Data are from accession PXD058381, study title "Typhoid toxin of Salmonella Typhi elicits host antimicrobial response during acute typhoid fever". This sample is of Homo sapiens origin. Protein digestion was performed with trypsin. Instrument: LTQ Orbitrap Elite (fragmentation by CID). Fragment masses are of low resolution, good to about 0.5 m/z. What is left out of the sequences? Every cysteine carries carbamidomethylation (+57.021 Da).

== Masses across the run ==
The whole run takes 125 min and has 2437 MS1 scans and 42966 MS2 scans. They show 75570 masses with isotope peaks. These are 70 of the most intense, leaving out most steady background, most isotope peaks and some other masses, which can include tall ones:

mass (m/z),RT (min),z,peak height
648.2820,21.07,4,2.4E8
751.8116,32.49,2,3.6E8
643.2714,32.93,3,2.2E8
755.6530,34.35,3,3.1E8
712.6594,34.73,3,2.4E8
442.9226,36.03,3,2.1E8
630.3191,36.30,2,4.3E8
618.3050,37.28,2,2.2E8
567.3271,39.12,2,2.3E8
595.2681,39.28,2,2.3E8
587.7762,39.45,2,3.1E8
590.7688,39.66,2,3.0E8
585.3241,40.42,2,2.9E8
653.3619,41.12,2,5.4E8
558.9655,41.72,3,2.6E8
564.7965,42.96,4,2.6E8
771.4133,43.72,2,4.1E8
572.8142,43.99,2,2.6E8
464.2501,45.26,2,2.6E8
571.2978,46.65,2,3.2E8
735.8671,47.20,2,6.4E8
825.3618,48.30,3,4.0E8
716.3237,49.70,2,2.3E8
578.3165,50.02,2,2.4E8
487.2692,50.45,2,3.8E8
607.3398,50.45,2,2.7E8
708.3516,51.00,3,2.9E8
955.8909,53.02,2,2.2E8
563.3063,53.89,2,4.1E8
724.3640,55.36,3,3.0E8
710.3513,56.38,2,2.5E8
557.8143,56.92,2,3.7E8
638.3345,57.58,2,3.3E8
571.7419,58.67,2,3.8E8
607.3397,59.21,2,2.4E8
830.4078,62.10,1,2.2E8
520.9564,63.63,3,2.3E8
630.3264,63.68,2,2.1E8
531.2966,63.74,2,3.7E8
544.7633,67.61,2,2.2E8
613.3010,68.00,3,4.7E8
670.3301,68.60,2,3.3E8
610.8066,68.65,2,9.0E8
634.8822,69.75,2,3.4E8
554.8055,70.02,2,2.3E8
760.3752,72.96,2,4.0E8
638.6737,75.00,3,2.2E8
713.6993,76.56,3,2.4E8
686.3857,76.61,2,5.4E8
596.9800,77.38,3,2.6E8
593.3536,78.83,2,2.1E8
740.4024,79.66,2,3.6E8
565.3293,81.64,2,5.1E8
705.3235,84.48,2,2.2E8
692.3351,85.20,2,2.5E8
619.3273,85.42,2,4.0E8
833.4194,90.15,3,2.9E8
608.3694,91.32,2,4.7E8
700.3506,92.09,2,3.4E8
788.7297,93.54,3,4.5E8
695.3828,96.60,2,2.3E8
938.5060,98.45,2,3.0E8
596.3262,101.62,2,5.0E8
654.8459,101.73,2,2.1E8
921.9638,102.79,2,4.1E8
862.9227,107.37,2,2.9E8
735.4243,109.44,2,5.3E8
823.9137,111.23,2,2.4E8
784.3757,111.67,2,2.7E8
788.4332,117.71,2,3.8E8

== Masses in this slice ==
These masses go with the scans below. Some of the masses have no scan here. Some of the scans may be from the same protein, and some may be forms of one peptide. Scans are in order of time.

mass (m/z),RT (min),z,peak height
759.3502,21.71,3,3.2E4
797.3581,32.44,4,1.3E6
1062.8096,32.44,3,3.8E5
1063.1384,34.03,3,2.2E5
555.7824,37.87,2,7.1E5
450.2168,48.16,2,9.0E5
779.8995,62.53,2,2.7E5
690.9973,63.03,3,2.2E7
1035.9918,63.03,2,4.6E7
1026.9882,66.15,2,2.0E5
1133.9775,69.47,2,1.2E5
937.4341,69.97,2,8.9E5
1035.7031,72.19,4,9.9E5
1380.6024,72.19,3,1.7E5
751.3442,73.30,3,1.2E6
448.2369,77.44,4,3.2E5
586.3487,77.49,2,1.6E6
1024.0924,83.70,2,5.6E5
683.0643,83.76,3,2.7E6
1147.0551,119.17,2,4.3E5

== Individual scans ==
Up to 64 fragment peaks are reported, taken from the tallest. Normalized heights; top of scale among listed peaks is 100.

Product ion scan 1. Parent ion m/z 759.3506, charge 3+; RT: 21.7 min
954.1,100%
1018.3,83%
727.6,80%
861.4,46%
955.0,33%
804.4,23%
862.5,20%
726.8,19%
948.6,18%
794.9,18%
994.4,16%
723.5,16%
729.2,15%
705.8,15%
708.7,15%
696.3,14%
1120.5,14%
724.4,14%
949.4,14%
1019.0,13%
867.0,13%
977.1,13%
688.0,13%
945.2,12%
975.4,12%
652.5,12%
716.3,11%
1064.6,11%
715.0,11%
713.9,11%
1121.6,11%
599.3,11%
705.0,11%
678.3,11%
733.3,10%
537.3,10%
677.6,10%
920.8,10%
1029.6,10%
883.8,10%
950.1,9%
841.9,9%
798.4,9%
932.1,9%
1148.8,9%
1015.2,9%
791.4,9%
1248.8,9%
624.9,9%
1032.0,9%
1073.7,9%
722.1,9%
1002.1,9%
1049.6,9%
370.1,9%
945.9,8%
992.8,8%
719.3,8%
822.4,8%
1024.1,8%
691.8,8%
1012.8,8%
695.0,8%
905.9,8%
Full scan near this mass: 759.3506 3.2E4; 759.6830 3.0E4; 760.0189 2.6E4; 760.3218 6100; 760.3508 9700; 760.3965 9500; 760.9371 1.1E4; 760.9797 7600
Fragment assignments: 954.1 is y18(2+), 1018.3 is y19(2+), 861.4 is y8, 804.4 is y7, 862.5 is y8+i, 948.6 is y9, 708.7 is b13(2+), 1120.5 is y11, 652.5 is b6, 1121.6 is y11+i, 705.0 is y13(2+), 537.3 is y4, 1248.8 is y12, 624.9 is y12(2+), 370.1 is b3
Top hit: LQKPGQDTCQGDSGGPLTCEK
Confidence: 0.99
From: Factor VII-activating protease (HABP2, Q14520)

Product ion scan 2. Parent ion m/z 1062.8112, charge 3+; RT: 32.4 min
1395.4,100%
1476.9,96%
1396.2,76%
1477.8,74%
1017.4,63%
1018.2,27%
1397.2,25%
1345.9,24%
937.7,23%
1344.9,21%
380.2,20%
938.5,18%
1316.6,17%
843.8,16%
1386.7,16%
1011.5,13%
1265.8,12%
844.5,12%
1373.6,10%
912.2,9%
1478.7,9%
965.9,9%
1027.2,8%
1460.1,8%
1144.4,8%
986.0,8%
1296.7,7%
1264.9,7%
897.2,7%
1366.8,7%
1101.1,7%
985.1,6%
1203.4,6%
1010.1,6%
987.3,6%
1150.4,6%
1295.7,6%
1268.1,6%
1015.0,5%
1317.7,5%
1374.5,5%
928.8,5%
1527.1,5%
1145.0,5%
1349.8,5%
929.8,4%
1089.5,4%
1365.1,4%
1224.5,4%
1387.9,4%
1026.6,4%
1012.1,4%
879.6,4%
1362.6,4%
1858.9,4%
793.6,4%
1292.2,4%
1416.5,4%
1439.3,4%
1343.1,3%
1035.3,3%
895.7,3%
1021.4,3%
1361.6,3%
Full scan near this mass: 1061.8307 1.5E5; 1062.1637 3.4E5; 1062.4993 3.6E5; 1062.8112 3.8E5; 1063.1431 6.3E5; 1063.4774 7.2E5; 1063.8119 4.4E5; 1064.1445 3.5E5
Fragment assignments: 1395.4 is y25(2+), 1476.9 is y26(2+), 1017.4 is y27(3+), 937.7 is y16(2+), 1344.9 is y24(2+), 380.2 is b3-H2O, 1011.5 is y27-H2O(3+) or y27-NH3(3+), 1010.1 is b18-H2O(2+), 987.3 is b9, 1150.4 is y10, 1295.7 is b12-H2O, 1361.6 is y12
Top hit: HPYTGPSCSQVVPVCRPNPCQNGATCSR
Confidence: 0.90
From: Factor VII-activating protease (HABP2, Q14520)

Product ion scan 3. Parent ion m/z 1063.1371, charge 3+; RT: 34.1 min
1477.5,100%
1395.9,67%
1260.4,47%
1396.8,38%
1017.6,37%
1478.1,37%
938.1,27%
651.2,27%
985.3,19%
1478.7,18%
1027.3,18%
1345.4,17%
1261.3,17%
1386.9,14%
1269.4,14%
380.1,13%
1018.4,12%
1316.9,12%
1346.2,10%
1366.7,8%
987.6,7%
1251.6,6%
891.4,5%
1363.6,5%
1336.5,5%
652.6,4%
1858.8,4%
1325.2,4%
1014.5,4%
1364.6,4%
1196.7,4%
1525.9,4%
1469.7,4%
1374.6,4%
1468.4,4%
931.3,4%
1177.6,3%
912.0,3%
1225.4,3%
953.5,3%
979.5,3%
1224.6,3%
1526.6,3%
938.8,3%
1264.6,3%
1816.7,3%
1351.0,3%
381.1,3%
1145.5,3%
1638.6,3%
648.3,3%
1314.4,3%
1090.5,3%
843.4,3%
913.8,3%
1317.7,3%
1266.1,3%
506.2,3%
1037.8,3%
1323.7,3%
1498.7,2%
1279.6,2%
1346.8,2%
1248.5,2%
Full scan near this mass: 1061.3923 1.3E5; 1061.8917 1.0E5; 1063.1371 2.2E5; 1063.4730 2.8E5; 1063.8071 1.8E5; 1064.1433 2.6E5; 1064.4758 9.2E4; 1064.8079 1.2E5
Fragment assignments: 1477.5 is y26(2+), 1395.9 is y25(2+), 1260.4 is b22-H2O(2+), 1017.6 is y27(3+), 938.1 is y16(2+), 651.2 is y6, 985.3 is y26(3+), 1345.4 is y24(2+) or y12-NH3, 1386.9 is y25-H2O(2+), 1269.4 is b22(2+), 380.1 is b3-H2O, 1316.9 is y23(2+), 1525.9 is y27(2+), 1374.6 is b25-H2O(2+), 1224.6 is y21(2+), 381.1 is b3-H2O+i, 913.8 is b16(2+), 506.2 is y4-NH3, 1248.5 is y11-NH3
Top hit: HPYTGPSCSQVVPVCRPNPCQN[Deamidated]GATCSR
Confidence: 0.40
From: Factor VII-activating protease (HABP2, Q14520), if the peptide is right

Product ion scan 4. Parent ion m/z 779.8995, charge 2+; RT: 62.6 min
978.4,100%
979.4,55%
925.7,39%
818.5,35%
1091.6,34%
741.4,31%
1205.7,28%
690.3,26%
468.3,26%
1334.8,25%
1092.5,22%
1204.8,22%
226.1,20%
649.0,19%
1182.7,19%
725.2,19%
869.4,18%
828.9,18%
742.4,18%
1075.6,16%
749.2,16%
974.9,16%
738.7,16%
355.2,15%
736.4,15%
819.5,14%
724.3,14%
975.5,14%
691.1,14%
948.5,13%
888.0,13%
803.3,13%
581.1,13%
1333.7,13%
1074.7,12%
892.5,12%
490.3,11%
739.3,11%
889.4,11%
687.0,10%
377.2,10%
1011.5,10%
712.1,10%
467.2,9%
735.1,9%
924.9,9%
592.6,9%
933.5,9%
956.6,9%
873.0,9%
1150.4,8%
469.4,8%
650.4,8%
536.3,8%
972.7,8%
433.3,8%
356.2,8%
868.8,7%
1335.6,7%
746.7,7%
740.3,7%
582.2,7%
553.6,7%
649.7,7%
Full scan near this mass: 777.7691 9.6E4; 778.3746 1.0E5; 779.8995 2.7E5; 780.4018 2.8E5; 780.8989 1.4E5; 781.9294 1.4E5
Fragment assignments: 978.4 is y9, 979.4 is y9+i, 818.5 is y8, 1091.6 is y10, 741.4 is b6, 690.3 is y6, 468.3 is b4, 1092.5 is y10+i, 1204.8 is y11, 226.1 is b2, 1182.7 is b11, 869.4 is b8, 742.4 is b6+i, 355.2 is b3, 819.5 is y8+i, 724.3 is b6-NH3, 1333.7 is y12, 490.3 is y4, 377.2 is y3, 469.4 is b4+i
Top hit: PQELLCGASLISDR
Confidence: 0.99
From: Prothrombin (F2, P00734)

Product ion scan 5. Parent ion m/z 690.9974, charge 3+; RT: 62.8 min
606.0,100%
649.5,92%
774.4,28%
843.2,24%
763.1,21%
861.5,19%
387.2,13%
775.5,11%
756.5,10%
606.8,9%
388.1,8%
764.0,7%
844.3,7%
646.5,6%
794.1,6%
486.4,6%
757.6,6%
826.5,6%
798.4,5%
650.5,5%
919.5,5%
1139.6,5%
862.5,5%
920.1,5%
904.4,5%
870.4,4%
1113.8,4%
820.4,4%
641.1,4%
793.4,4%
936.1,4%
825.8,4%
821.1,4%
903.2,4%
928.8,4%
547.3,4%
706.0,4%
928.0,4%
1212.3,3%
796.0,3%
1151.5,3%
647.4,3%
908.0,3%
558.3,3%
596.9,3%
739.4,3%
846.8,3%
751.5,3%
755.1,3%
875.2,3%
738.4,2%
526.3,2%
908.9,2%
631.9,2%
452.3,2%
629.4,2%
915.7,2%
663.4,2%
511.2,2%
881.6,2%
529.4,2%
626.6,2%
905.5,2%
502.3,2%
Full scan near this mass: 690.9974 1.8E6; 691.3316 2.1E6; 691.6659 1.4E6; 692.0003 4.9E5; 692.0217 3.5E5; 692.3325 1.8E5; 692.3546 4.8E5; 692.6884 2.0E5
Fragment assignments: 606.0 is y10(2+), 649.5 is y11(2+) or b13(2+), 774.4 is y6 or b8, 843.2 is b16(2+), 763.1 is y13(2+), 861.5 is b9, 387.2 is y3, 756.5 is b8-H2O or y6-H2O, 646.5 is y5, 486.4 is y4, 862.5 is b9+i, 547.3 is b6, 706.0 is y12(2+), 928.0 is y17(2+), 647.4 is y5+i
Top hit: SEGSSVNLSPPLEQCVPDR
Confidence: 0.98
From: Prothrombin (F2, P00734)

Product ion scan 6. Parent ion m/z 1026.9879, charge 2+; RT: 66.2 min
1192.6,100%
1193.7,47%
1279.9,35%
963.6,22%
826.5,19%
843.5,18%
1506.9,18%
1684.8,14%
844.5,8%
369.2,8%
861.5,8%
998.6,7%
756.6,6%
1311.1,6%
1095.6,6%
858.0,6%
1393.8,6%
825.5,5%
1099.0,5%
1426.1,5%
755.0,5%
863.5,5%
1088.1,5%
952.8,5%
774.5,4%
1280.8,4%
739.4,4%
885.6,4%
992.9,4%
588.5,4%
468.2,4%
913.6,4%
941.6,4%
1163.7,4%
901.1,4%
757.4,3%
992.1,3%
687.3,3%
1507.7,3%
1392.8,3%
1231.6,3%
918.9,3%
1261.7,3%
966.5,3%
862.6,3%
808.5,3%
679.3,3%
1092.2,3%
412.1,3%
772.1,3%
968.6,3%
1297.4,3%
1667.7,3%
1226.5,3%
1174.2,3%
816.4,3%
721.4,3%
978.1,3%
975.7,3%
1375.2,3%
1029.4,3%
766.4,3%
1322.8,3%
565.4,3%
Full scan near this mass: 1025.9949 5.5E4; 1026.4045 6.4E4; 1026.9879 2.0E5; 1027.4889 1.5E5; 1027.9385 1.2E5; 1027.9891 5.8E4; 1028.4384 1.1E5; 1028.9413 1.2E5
Against scan 5, the neutral mass is about 18.01 Da lighter. The peaks in common include scan 5's b9. Moved by the same mass: that scan's y3 to 369.2, y4 to 468.2.
Fragment assignments: 1192.6 is y10, 1193.7 is y10+i, 1279.9 is y11, 843.5 is b9-H2O, 1506.9 is y13, 1684.8 is b16, 369.2 is y3, 861.5 is b9, 998.6 is y8, 1095.6 is y9, 774.5 is b8, 739.4 is y6-NH3, 885.6 is y7, 468.2 is y4, 941.6 is b10-NH3, 1507.7 is y13+i, 1392.8 is y12, 1261.7 is y11-H2O, 862.6 is b9+i
Top hit: SEGSSVNLSPPLEQCVPD[Dehydrated]R
Confidence: 0.85
From: Prothrombin (F2, P00734)

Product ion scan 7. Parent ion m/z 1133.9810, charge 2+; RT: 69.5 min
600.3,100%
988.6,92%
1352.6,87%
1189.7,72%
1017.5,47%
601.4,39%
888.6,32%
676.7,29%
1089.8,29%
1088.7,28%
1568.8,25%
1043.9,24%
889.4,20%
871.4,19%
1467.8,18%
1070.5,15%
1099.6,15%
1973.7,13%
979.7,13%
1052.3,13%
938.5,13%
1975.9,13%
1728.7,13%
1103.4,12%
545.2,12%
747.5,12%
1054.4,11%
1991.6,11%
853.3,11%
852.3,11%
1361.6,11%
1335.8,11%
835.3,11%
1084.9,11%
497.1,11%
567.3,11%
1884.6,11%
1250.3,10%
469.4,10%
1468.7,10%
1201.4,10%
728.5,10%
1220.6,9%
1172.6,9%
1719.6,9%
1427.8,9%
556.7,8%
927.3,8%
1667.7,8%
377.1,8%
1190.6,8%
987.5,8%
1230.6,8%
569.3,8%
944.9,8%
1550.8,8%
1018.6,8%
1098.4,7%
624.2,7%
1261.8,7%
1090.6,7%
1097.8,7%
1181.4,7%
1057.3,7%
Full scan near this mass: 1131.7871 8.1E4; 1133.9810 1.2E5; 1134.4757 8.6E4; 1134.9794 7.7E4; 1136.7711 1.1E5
Fragment assignments: 600.3 is y5, 988.6 is y16(2+), 1352.6 is y11, 1189.7 is y10, 1017.5 is y8, 601.4 is y5+i, 888.6 is y7, 1088.7 is y9, 1568.8 is y13, 889.4 is y7+i, 871.4 is y7-NH3, 1467.8 is y12, 1973.7 is b16-H2O, 979.7 is y16-H2O(2+), 1052.3 is y17(2+), 1975.9 is y16, 1728.7 is y14, 545.2 is y9(2+), 1991.6 is b16, 1361.6 is b11-H2O, 1335.8 is y11-NH3, 1250.3 is b10, 1468.7 is y12+i, 728.5 is y6, 1172.6 is y10-NH3, 1667.7 is b13, 1190.6 is y10+i, 987.5 is b16-H2O(2+), 944.9 is y15(2+), 1550.8 is y13-H2O, 1018.6 is y8+i
Top hit: YQSCCTDYTAECKPQVTR
Confidence: 0.99
From: Vitronectin (VTN, P04004)

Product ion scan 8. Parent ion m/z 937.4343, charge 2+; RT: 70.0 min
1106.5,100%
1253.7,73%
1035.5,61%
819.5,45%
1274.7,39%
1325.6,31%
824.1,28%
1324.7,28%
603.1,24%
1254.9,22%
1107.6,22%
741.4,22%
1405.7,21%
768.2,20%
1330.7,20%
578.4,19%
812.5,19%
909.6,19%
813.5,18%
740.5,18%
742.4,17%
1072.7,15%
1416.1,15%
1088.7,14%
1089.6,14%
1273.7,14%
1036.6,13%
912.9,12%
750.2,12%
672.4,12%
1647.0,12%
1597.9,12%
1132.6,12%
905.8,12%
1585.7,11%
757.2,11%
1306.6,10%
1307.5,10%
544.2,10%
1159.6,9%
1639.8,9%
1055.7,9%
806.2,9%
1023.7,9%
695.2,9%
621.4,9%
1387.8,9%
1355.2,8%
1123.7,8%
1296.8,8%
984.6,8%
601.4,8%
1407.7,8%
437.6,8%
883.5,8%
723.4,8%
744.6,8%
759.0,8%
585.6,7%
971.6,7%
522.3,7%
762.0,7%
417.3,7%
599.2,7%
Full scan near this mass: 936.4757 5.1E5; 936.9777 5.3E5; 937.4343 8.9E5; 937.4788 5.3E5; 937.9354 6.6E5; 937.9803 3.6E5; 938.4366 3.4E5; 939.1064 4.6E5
Fragment assignments: 1106.5 is y11, 1253.7 is y12, 1035.5 is y10, 819.5 is y8, 1324.7 is y13, 1107.6 is y11+i, 1330.7 is b12, 740.5 is a7, 1036.6 is y10+i, 672.4 is y7, 1597.9 is y16, 1585.7 is b15, 1306.6 is y13-H2O, 1307.5 is y13-H2O+i, 544.2 is y6, 1639.8 is b16-NH3, 621.4 is b6, 522.3 is a5, 762.0 is y15-H2O(2+)
Top hit: LYGSEAFATDFQD[Dehydrated]SAAAK
Confidence: 0.45
Competing matches: LYGSEAFATDFQDS[Dehydrated]AAAK (prob. 0.35)
From: Alpha-1-antichymotrypsin (SERPINA3, P01011)

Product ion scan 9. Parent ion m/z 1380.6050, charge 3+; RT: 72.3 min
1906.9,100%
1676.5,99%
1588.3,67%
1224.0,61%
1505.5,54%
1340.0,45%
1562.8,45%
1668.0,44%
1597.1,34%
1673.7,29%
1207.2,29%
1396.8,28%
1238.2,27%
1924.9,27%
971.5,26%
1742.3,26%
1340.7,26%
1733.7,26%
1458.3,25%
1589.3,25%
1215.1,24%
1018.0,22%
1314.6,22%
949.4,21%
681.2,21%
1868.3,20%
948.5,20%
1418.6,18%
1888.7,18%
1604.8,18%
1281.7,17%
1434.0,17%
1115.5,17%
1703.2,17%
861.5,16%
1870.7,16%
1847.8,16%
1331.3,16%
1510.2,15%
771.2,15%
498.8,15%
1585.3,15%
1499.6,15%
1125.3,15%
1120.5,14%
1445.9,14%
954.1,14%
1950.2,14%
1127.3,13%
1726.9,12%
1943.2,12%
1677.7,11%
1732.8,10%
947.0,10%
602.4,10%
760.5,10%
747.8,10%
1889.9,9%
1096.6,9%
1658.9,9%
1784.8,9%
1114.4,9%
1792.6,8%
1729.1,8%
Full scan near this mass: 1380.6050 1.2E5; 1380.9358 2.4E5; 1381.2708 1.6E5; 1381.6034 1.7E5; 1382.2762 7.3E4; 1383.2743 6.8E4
Relative to scan 1, this peptide measures about 1863.76 Da heavier. Recurring here: that scan's y8, y9, y11, y18(2+) and y19(2+).
Fragment assignments: 1906.9 is y18, 1676.5 is y31(2+), 1224.0 is y23(2+), 1505.5 is y28(2+), 1340.0 is y25(2+), 1562.8 is y29(2+), 1597.1 is b28(2+), 1742.3 is y32(2+), 1215.1 is y23-H2O(2+), 1018.0 is y19(2+), 1868.3 is y34(2+), 948.5 is y9, 1604.8 is b13-H2O, 861.5 is y8, 1847.8 is b16-NH3, 1120.5 is y11, 954.1 is y18(2+), 1950.2 is y35(2+), 1732.8 is b15-H2O, 1114.4 is b9-NH3
Top hit: QLYDHMIDDSMICAGNLQKPGQDTCQGDSGGPLTCEK
Confidence: 0.90
From: Factor VII-activating protease (HABP2, Q14520)

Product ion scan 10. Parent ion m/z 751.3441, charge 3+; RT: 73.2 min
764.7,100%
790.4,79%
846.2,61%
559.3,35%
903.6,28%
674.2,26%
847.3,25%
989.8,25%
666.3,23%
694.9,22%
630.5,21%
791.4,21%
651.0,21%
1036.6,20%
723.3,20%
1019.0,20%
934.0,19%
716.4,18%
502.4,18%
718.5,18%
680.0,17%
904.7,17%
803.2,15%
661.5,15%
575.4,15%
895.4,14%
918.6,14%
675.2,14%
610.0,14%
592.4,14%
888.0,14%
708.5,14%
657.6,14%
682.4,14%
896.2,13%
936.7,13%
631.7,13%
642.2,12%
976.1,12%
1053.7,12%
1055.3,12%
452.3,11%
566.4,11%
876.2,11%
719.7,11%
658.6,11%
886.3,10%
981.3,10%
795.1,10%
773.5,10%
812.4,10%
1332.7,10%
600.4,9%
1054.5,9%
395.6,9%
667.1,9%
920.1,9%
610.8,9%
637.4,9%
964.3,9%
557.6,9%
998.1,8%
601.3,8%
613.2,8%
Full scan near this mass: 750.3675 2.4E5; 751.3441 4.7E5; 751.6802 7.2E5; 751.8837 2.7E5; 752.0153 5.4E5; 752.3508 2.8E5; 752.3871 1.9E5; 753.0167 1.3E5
Fragment assignments: 790.4 is y7, 559.3 is y5, 903.6 is y8, 989.8 is b17(2+), 630.5 is y6, 791.4 is y7+i, 502.4 is y4, 904.7 is y8+i, 610.0 is b10(2+) or y11-H2O(2+), 1053.7 is b18(2+) or y18-H2O(2+), 566.4 is b9(2+), 876.2 is b15(2+), 773.5 is y7-NH3
Top hit: QLYDHMIDDSMICAGNLQK
Confidence: 0.99
From: Factor VII-activating protease (HABP2, Q14520)

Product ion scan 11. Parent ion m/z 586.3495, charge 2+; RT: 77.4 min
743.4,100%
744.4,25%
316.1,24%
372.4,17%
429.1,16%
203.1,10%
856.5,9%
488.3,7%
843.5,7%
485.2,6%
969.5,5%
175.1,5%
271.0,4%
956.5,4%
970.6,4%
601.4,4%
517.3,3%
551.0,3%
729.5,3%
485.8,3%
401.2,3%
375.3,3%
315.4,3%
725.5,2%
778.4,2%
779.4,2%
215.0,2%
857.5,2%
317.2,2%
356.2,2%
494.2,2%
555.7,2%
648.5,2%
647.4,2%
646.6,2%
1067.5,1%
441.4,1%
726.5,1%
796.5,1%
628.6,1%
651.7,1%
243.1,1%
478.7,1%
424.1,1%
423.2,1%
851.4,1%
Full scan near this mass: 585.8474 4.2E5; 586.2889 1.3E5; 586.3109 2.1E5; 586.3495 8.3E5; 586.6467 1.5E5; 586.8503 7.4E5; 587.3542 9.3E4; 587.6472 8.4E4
Fragment assignments: 743.4 is y6, 744.4 is y6+i, 316.1 is b3, 372.4 is y6(2+), 429.1 is b4, 203.1 is b2, 856.5 is y7, 485.2 is y8(2+), 517.3 is y4, 551.0 is y9(2+), 401.2 is a4, 725.5 is y6-H2O, 857.5 is y7+i
Top hit: AMLLPETLKR
Confidence: 0.99
From: Alpha-1-antichymotrypsin (SERPINA3, P01011)

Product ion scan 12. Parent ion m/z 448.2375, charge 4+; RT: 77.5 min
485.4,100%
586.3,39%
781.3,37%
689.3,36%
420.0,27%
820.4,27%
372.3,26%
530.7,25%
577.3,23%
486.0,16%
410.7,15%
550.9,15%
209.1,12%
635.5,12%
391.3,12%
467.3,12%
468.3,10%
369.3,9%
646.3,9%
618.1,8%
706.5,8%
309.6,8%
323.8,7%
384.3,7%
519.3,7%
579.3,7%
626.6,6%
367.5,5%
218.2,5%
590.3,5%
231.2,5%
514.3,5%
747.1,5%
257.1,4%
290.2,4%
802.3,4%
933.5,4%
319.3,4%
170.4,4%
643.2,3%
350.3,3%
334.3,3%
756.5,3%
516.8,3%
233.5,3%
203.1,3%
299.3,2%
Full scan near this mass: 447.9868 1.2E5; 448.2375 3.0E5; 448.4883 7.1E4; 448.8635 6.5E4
Fragment assignments: 485.4 is y8(2+), 586.3 is y10(2+), 689.3 is b6, 820.4 is b7, 372.3 is y6(2+) or b3-H2O, 577.3 is y10-H2O(2+), 410.7 is b7(2+), 550.9 is y9(2+), 209.1 is y3(2+), 391.3 is y10(3+), 467.3 is b8(2+) or y12(3+), 646.3 is y5, 618.1 is b5, 802.3 is b7-H2O, 933.5 is b8
Top hit: MEEVEAMLLPETLKR isolated at M+1
Confidence: 0.98
From: Alpha-1-antichymotrypsin (SERPINA3, P01011)

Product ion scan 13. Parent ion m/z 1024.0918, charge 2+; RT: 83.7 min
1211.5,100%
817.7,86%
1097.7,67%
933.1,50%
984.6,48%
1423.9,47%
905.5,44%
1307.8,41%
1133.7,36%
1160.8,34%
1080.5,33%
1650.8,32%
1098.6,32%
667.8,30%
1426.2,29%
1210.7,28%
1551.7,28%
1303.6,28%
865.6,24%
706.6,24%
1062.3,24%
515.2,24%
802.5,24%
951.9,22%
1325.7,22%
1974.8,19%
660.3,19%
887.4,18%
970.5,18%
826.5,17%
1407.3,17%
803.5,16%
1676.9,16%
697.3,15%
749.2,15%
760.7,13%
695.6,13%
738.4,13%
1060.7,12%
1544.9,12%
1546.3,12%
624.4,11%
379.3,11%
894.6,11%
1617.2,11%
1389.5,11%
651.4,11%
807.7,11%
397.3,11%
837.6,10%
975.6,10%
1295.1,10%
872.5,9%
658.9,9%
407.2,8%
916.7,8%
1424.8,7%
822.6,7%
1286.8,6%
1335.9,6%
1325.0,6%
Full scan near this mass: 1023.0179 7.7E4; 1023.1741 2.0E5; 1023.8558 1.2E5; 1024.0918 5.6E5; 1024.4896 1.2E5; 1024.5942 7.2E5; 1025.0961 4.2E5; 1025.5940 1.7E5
Fragment assignments: 1097.7 is y9, 1423.9 is y12, 1307.8 is y11-NH3, 1160.8 is b11, 1650.8 is y14, 1098.6 is y9+i, 1210.7 is y10, 706.6 is b7-NH3, 887.4 is y7, 695.6 is a7, 1544.9 is b14, 624.4 is b6, 379.3 is b4-H2O, 397.3 is b4, 837.6 is b8, 975.6 is y17(2+), 1424.8 is y12+i, 1325.0 is y11
Top hit: PSVLQVVNLPIVERPVCK
Confidence: 0.85
Competing matches: PSVLQVVNLPLVERPVCK (prob. 0.15)
From: Prothrombin (F2, P00734)

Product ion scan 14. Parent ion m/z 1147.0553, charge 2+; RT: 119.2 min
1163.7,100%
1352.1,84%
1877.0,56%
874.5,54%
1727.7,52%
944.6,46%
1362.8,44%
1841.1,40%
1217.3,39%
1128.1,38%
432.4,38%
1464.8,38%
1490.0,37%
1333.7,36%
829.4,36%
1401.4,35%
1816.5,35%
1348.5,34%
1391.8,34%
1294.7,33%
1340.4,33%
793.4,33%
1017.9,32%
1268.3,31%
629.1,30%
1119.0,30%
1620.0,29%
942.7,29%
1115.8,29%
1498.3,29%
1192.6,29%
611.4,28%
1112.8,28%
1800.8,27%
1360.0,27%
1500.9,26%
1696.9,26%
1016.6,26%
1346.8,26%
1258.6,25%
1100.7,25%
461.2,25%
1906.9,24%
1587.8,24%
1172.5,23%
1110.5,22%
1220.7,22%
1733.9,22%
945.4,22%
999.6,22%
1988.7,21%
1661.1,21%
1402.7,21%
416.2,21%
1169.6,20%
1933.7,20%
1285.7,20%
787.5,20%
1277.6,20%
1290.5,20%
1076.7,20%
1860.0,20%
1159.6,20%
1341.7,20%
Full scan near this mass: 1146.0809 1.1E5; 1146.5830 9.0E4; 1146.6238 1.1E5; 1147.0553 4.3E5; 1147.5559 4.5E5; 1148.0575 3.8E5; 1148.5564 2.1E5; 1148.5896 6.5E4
Fragment assignments: 1163.7 is y9, 1727.7 is b16, 1217.3 is b12, 1464.8 is y12, 829.4 is b8, 1294.7 is y10, 793.4 is y6, 629.1 is b6, 942.7 is b9, 611.4 is b6-H2O, 1500.9 is b14, 1906.9 is y17-NH3, 999.6 is b10, 1277.6 is y10-NH3, 1076.7 is y8 or y19(2+)
Top hit: [Formyl]-IVEGSDAEIGMSPWQVMLFR
Confidence: 0.40
From: Prothrombin (F2, P00734), if the peptide is right

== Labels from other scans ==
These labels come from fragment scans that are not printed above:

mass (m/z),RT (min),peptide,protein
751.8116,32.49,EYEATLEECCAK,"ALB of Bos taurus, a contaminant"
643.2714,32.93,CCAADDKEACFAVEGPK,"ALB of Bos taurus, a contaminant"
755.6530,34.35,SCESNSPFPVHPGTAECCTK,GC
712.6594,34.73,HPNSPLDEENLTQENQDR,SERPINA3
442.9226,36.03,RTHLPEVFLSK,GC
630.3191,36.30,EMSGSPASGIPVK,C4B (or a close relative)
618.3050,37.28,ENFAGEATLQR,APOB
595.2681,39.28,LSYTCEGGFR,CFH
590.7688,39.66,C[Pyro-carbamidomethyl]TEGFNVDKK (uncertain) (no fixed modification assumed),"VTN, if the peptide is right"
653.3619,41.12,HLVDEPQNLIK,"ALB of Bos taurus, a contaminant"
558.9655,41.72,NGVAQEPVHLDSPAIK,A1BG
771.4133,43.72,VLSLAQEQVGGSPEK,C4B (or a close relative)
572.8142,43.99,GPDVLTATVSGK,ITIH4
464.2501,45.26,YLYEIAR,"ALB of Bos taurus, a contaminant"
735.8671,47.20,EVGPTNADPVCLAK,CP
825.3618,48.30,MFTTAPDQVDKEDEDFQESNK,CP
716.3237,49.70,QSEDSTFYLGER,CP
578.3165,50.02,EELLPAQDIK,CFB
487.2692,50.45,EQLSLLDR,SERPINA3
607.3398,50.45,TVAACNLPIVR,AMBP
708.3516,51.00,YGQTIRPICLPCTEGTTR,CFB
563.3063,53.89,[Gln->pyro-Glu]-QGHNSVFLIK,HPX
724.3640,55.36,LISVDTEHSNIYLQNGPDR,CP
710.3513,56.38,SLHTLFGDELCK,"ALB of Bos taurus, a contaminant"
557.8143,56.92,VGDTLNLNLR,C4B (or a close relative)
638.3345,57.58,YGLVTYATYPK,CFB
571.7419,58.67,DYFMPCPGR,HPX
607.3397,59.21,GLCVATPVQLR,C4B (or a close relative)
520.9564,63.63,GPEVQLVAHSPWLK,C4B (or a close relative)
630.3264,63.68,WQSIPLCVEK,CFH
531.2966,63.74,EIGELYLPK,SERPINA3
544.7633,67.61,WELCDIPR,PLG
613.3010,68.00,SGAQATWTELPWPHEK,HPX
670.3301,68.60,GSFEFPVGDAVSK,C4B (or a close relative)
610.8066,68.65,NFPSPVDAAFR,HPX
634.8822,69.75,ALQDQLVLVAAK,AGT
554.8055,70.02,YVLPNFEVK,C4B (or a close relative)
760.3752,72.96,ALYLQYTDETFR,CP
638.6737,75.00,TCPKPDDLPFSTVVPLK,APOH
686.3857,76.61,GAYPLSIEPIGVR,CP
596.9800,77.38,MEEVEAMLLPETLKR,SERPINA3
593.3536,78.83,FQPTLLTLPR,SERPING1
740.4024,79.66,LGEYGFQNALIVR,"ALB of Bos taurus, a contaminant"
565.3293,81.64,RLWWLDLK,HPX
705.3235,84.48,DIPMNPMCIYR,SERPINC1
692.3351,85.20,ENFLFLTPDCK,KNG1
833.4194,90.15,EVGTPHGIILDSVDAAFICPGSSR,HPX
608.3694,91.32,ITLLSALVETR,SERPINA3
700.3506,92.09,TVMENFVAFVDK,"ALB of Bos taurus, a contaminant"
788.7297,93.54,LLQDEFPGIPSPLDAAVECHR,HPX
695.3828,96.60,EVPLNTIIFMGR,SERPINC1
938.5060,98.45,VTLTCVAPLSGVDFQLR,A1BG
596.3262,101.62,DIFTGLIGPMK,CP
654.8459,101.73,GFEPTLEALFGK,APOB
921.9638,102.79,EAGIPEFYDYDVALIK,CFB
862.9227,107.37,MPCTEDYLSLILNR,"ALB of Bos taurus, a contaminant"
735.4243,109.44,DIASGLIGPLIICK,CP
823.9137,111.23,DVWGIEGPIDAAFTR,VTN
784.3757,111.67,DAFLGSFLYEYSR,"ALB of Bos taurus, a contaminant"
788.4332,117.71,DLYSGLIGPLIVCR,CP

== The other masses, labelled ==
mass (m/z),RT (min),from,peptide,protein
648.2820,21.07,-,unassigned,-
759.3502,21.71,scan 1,LQKPGQDTCQGDSGGPLTCEK,HABP2
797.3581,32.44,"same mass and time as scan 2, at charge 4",HPYTGPSCSQVVPVCRPNPCQNGATCSR,HABP2
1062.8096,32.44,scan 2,HPYTGPSCSQVVPVCRPNPCQNGATCSR,HABP2
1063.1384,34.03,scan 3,HPYTGPSCSQVVPVCRPNPCQN[Deamidated]GATCSR (only a guess),"HABP2, if the peptide is right"
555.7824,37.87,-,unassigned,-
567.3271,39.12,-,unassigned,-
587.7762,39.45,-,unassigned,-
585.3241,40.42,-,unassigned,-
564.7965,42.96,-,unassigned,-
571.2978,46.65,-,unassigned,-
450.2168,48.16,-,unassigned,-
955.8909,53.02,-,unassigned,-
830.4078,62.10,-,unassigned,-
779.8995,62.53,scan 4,PQELLCGASLISDR,F2
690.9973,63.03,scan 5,SEGSSVNLSPPLEQCVPDR,F2
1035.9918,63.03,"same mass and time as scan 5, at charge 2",SEGSSVNLSPPLEQCVPDR,F2
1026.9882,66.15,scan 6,SEGSSVNLSPPLEQCVPD[Dehydrated]R,F2
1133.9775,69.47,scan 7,YQSCCTDYTAECKPQVTR,VTN
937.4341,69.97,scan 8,LYGSEAFATDFQD[Dehydrated]SAAAK (site uncertain),SERPINA3
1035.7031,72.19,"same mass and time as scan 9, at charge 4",QLYDHMIDDSMICAGNLQKPGQDTCQGDSGGPLTCEK,HABP2
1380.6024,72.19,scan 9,QLYDHMIDDSMICAGNLQKPGQDTCQGDSGGPLTCEK,HABP2
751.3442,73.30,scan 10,QLYDHMIDDSMICAGNLQK,HABP2
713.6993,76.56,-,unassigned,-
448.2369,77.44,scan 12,MEEVEAMLLPETLKR isolated at M+1,SERPINA3
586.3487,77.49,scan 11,AMLLPETLKR,SERPINA3
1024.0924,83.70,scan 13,PSVLQVVNLPIVERPVCK,F2
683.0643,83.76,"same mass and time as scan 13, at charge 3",PSVLQVVNLPIVERPVCK,F2
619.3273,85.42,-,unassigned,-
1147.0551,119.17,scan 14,[Formyl]-IVEGSDAEIGMSPWQVMLFR (only a guess),"F2, if the peptide is right"

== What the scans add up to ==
- Scans 1, 2, 9 and 10: 4 peptides of Factor VII-activating protease (HABP2, Q14520). These scans cover residues 140-167 and 481-517 of its 560 residues. Scan 3 may belong here too.
- Scans 4, 5, 6 and 13: 3 peptides of Prothrombin (F2, P00734). These scans cover residues 199-217, 386-399 and 520-537 of its 622 residues. Scan 14 may belong here too.
- Scans 8, 11 and 12: 3 peptides of Alpha-1-antichymotrypsin (SERPINA3, P01011). These scans cover residues 160-177 and 284-298 of its 423 residues.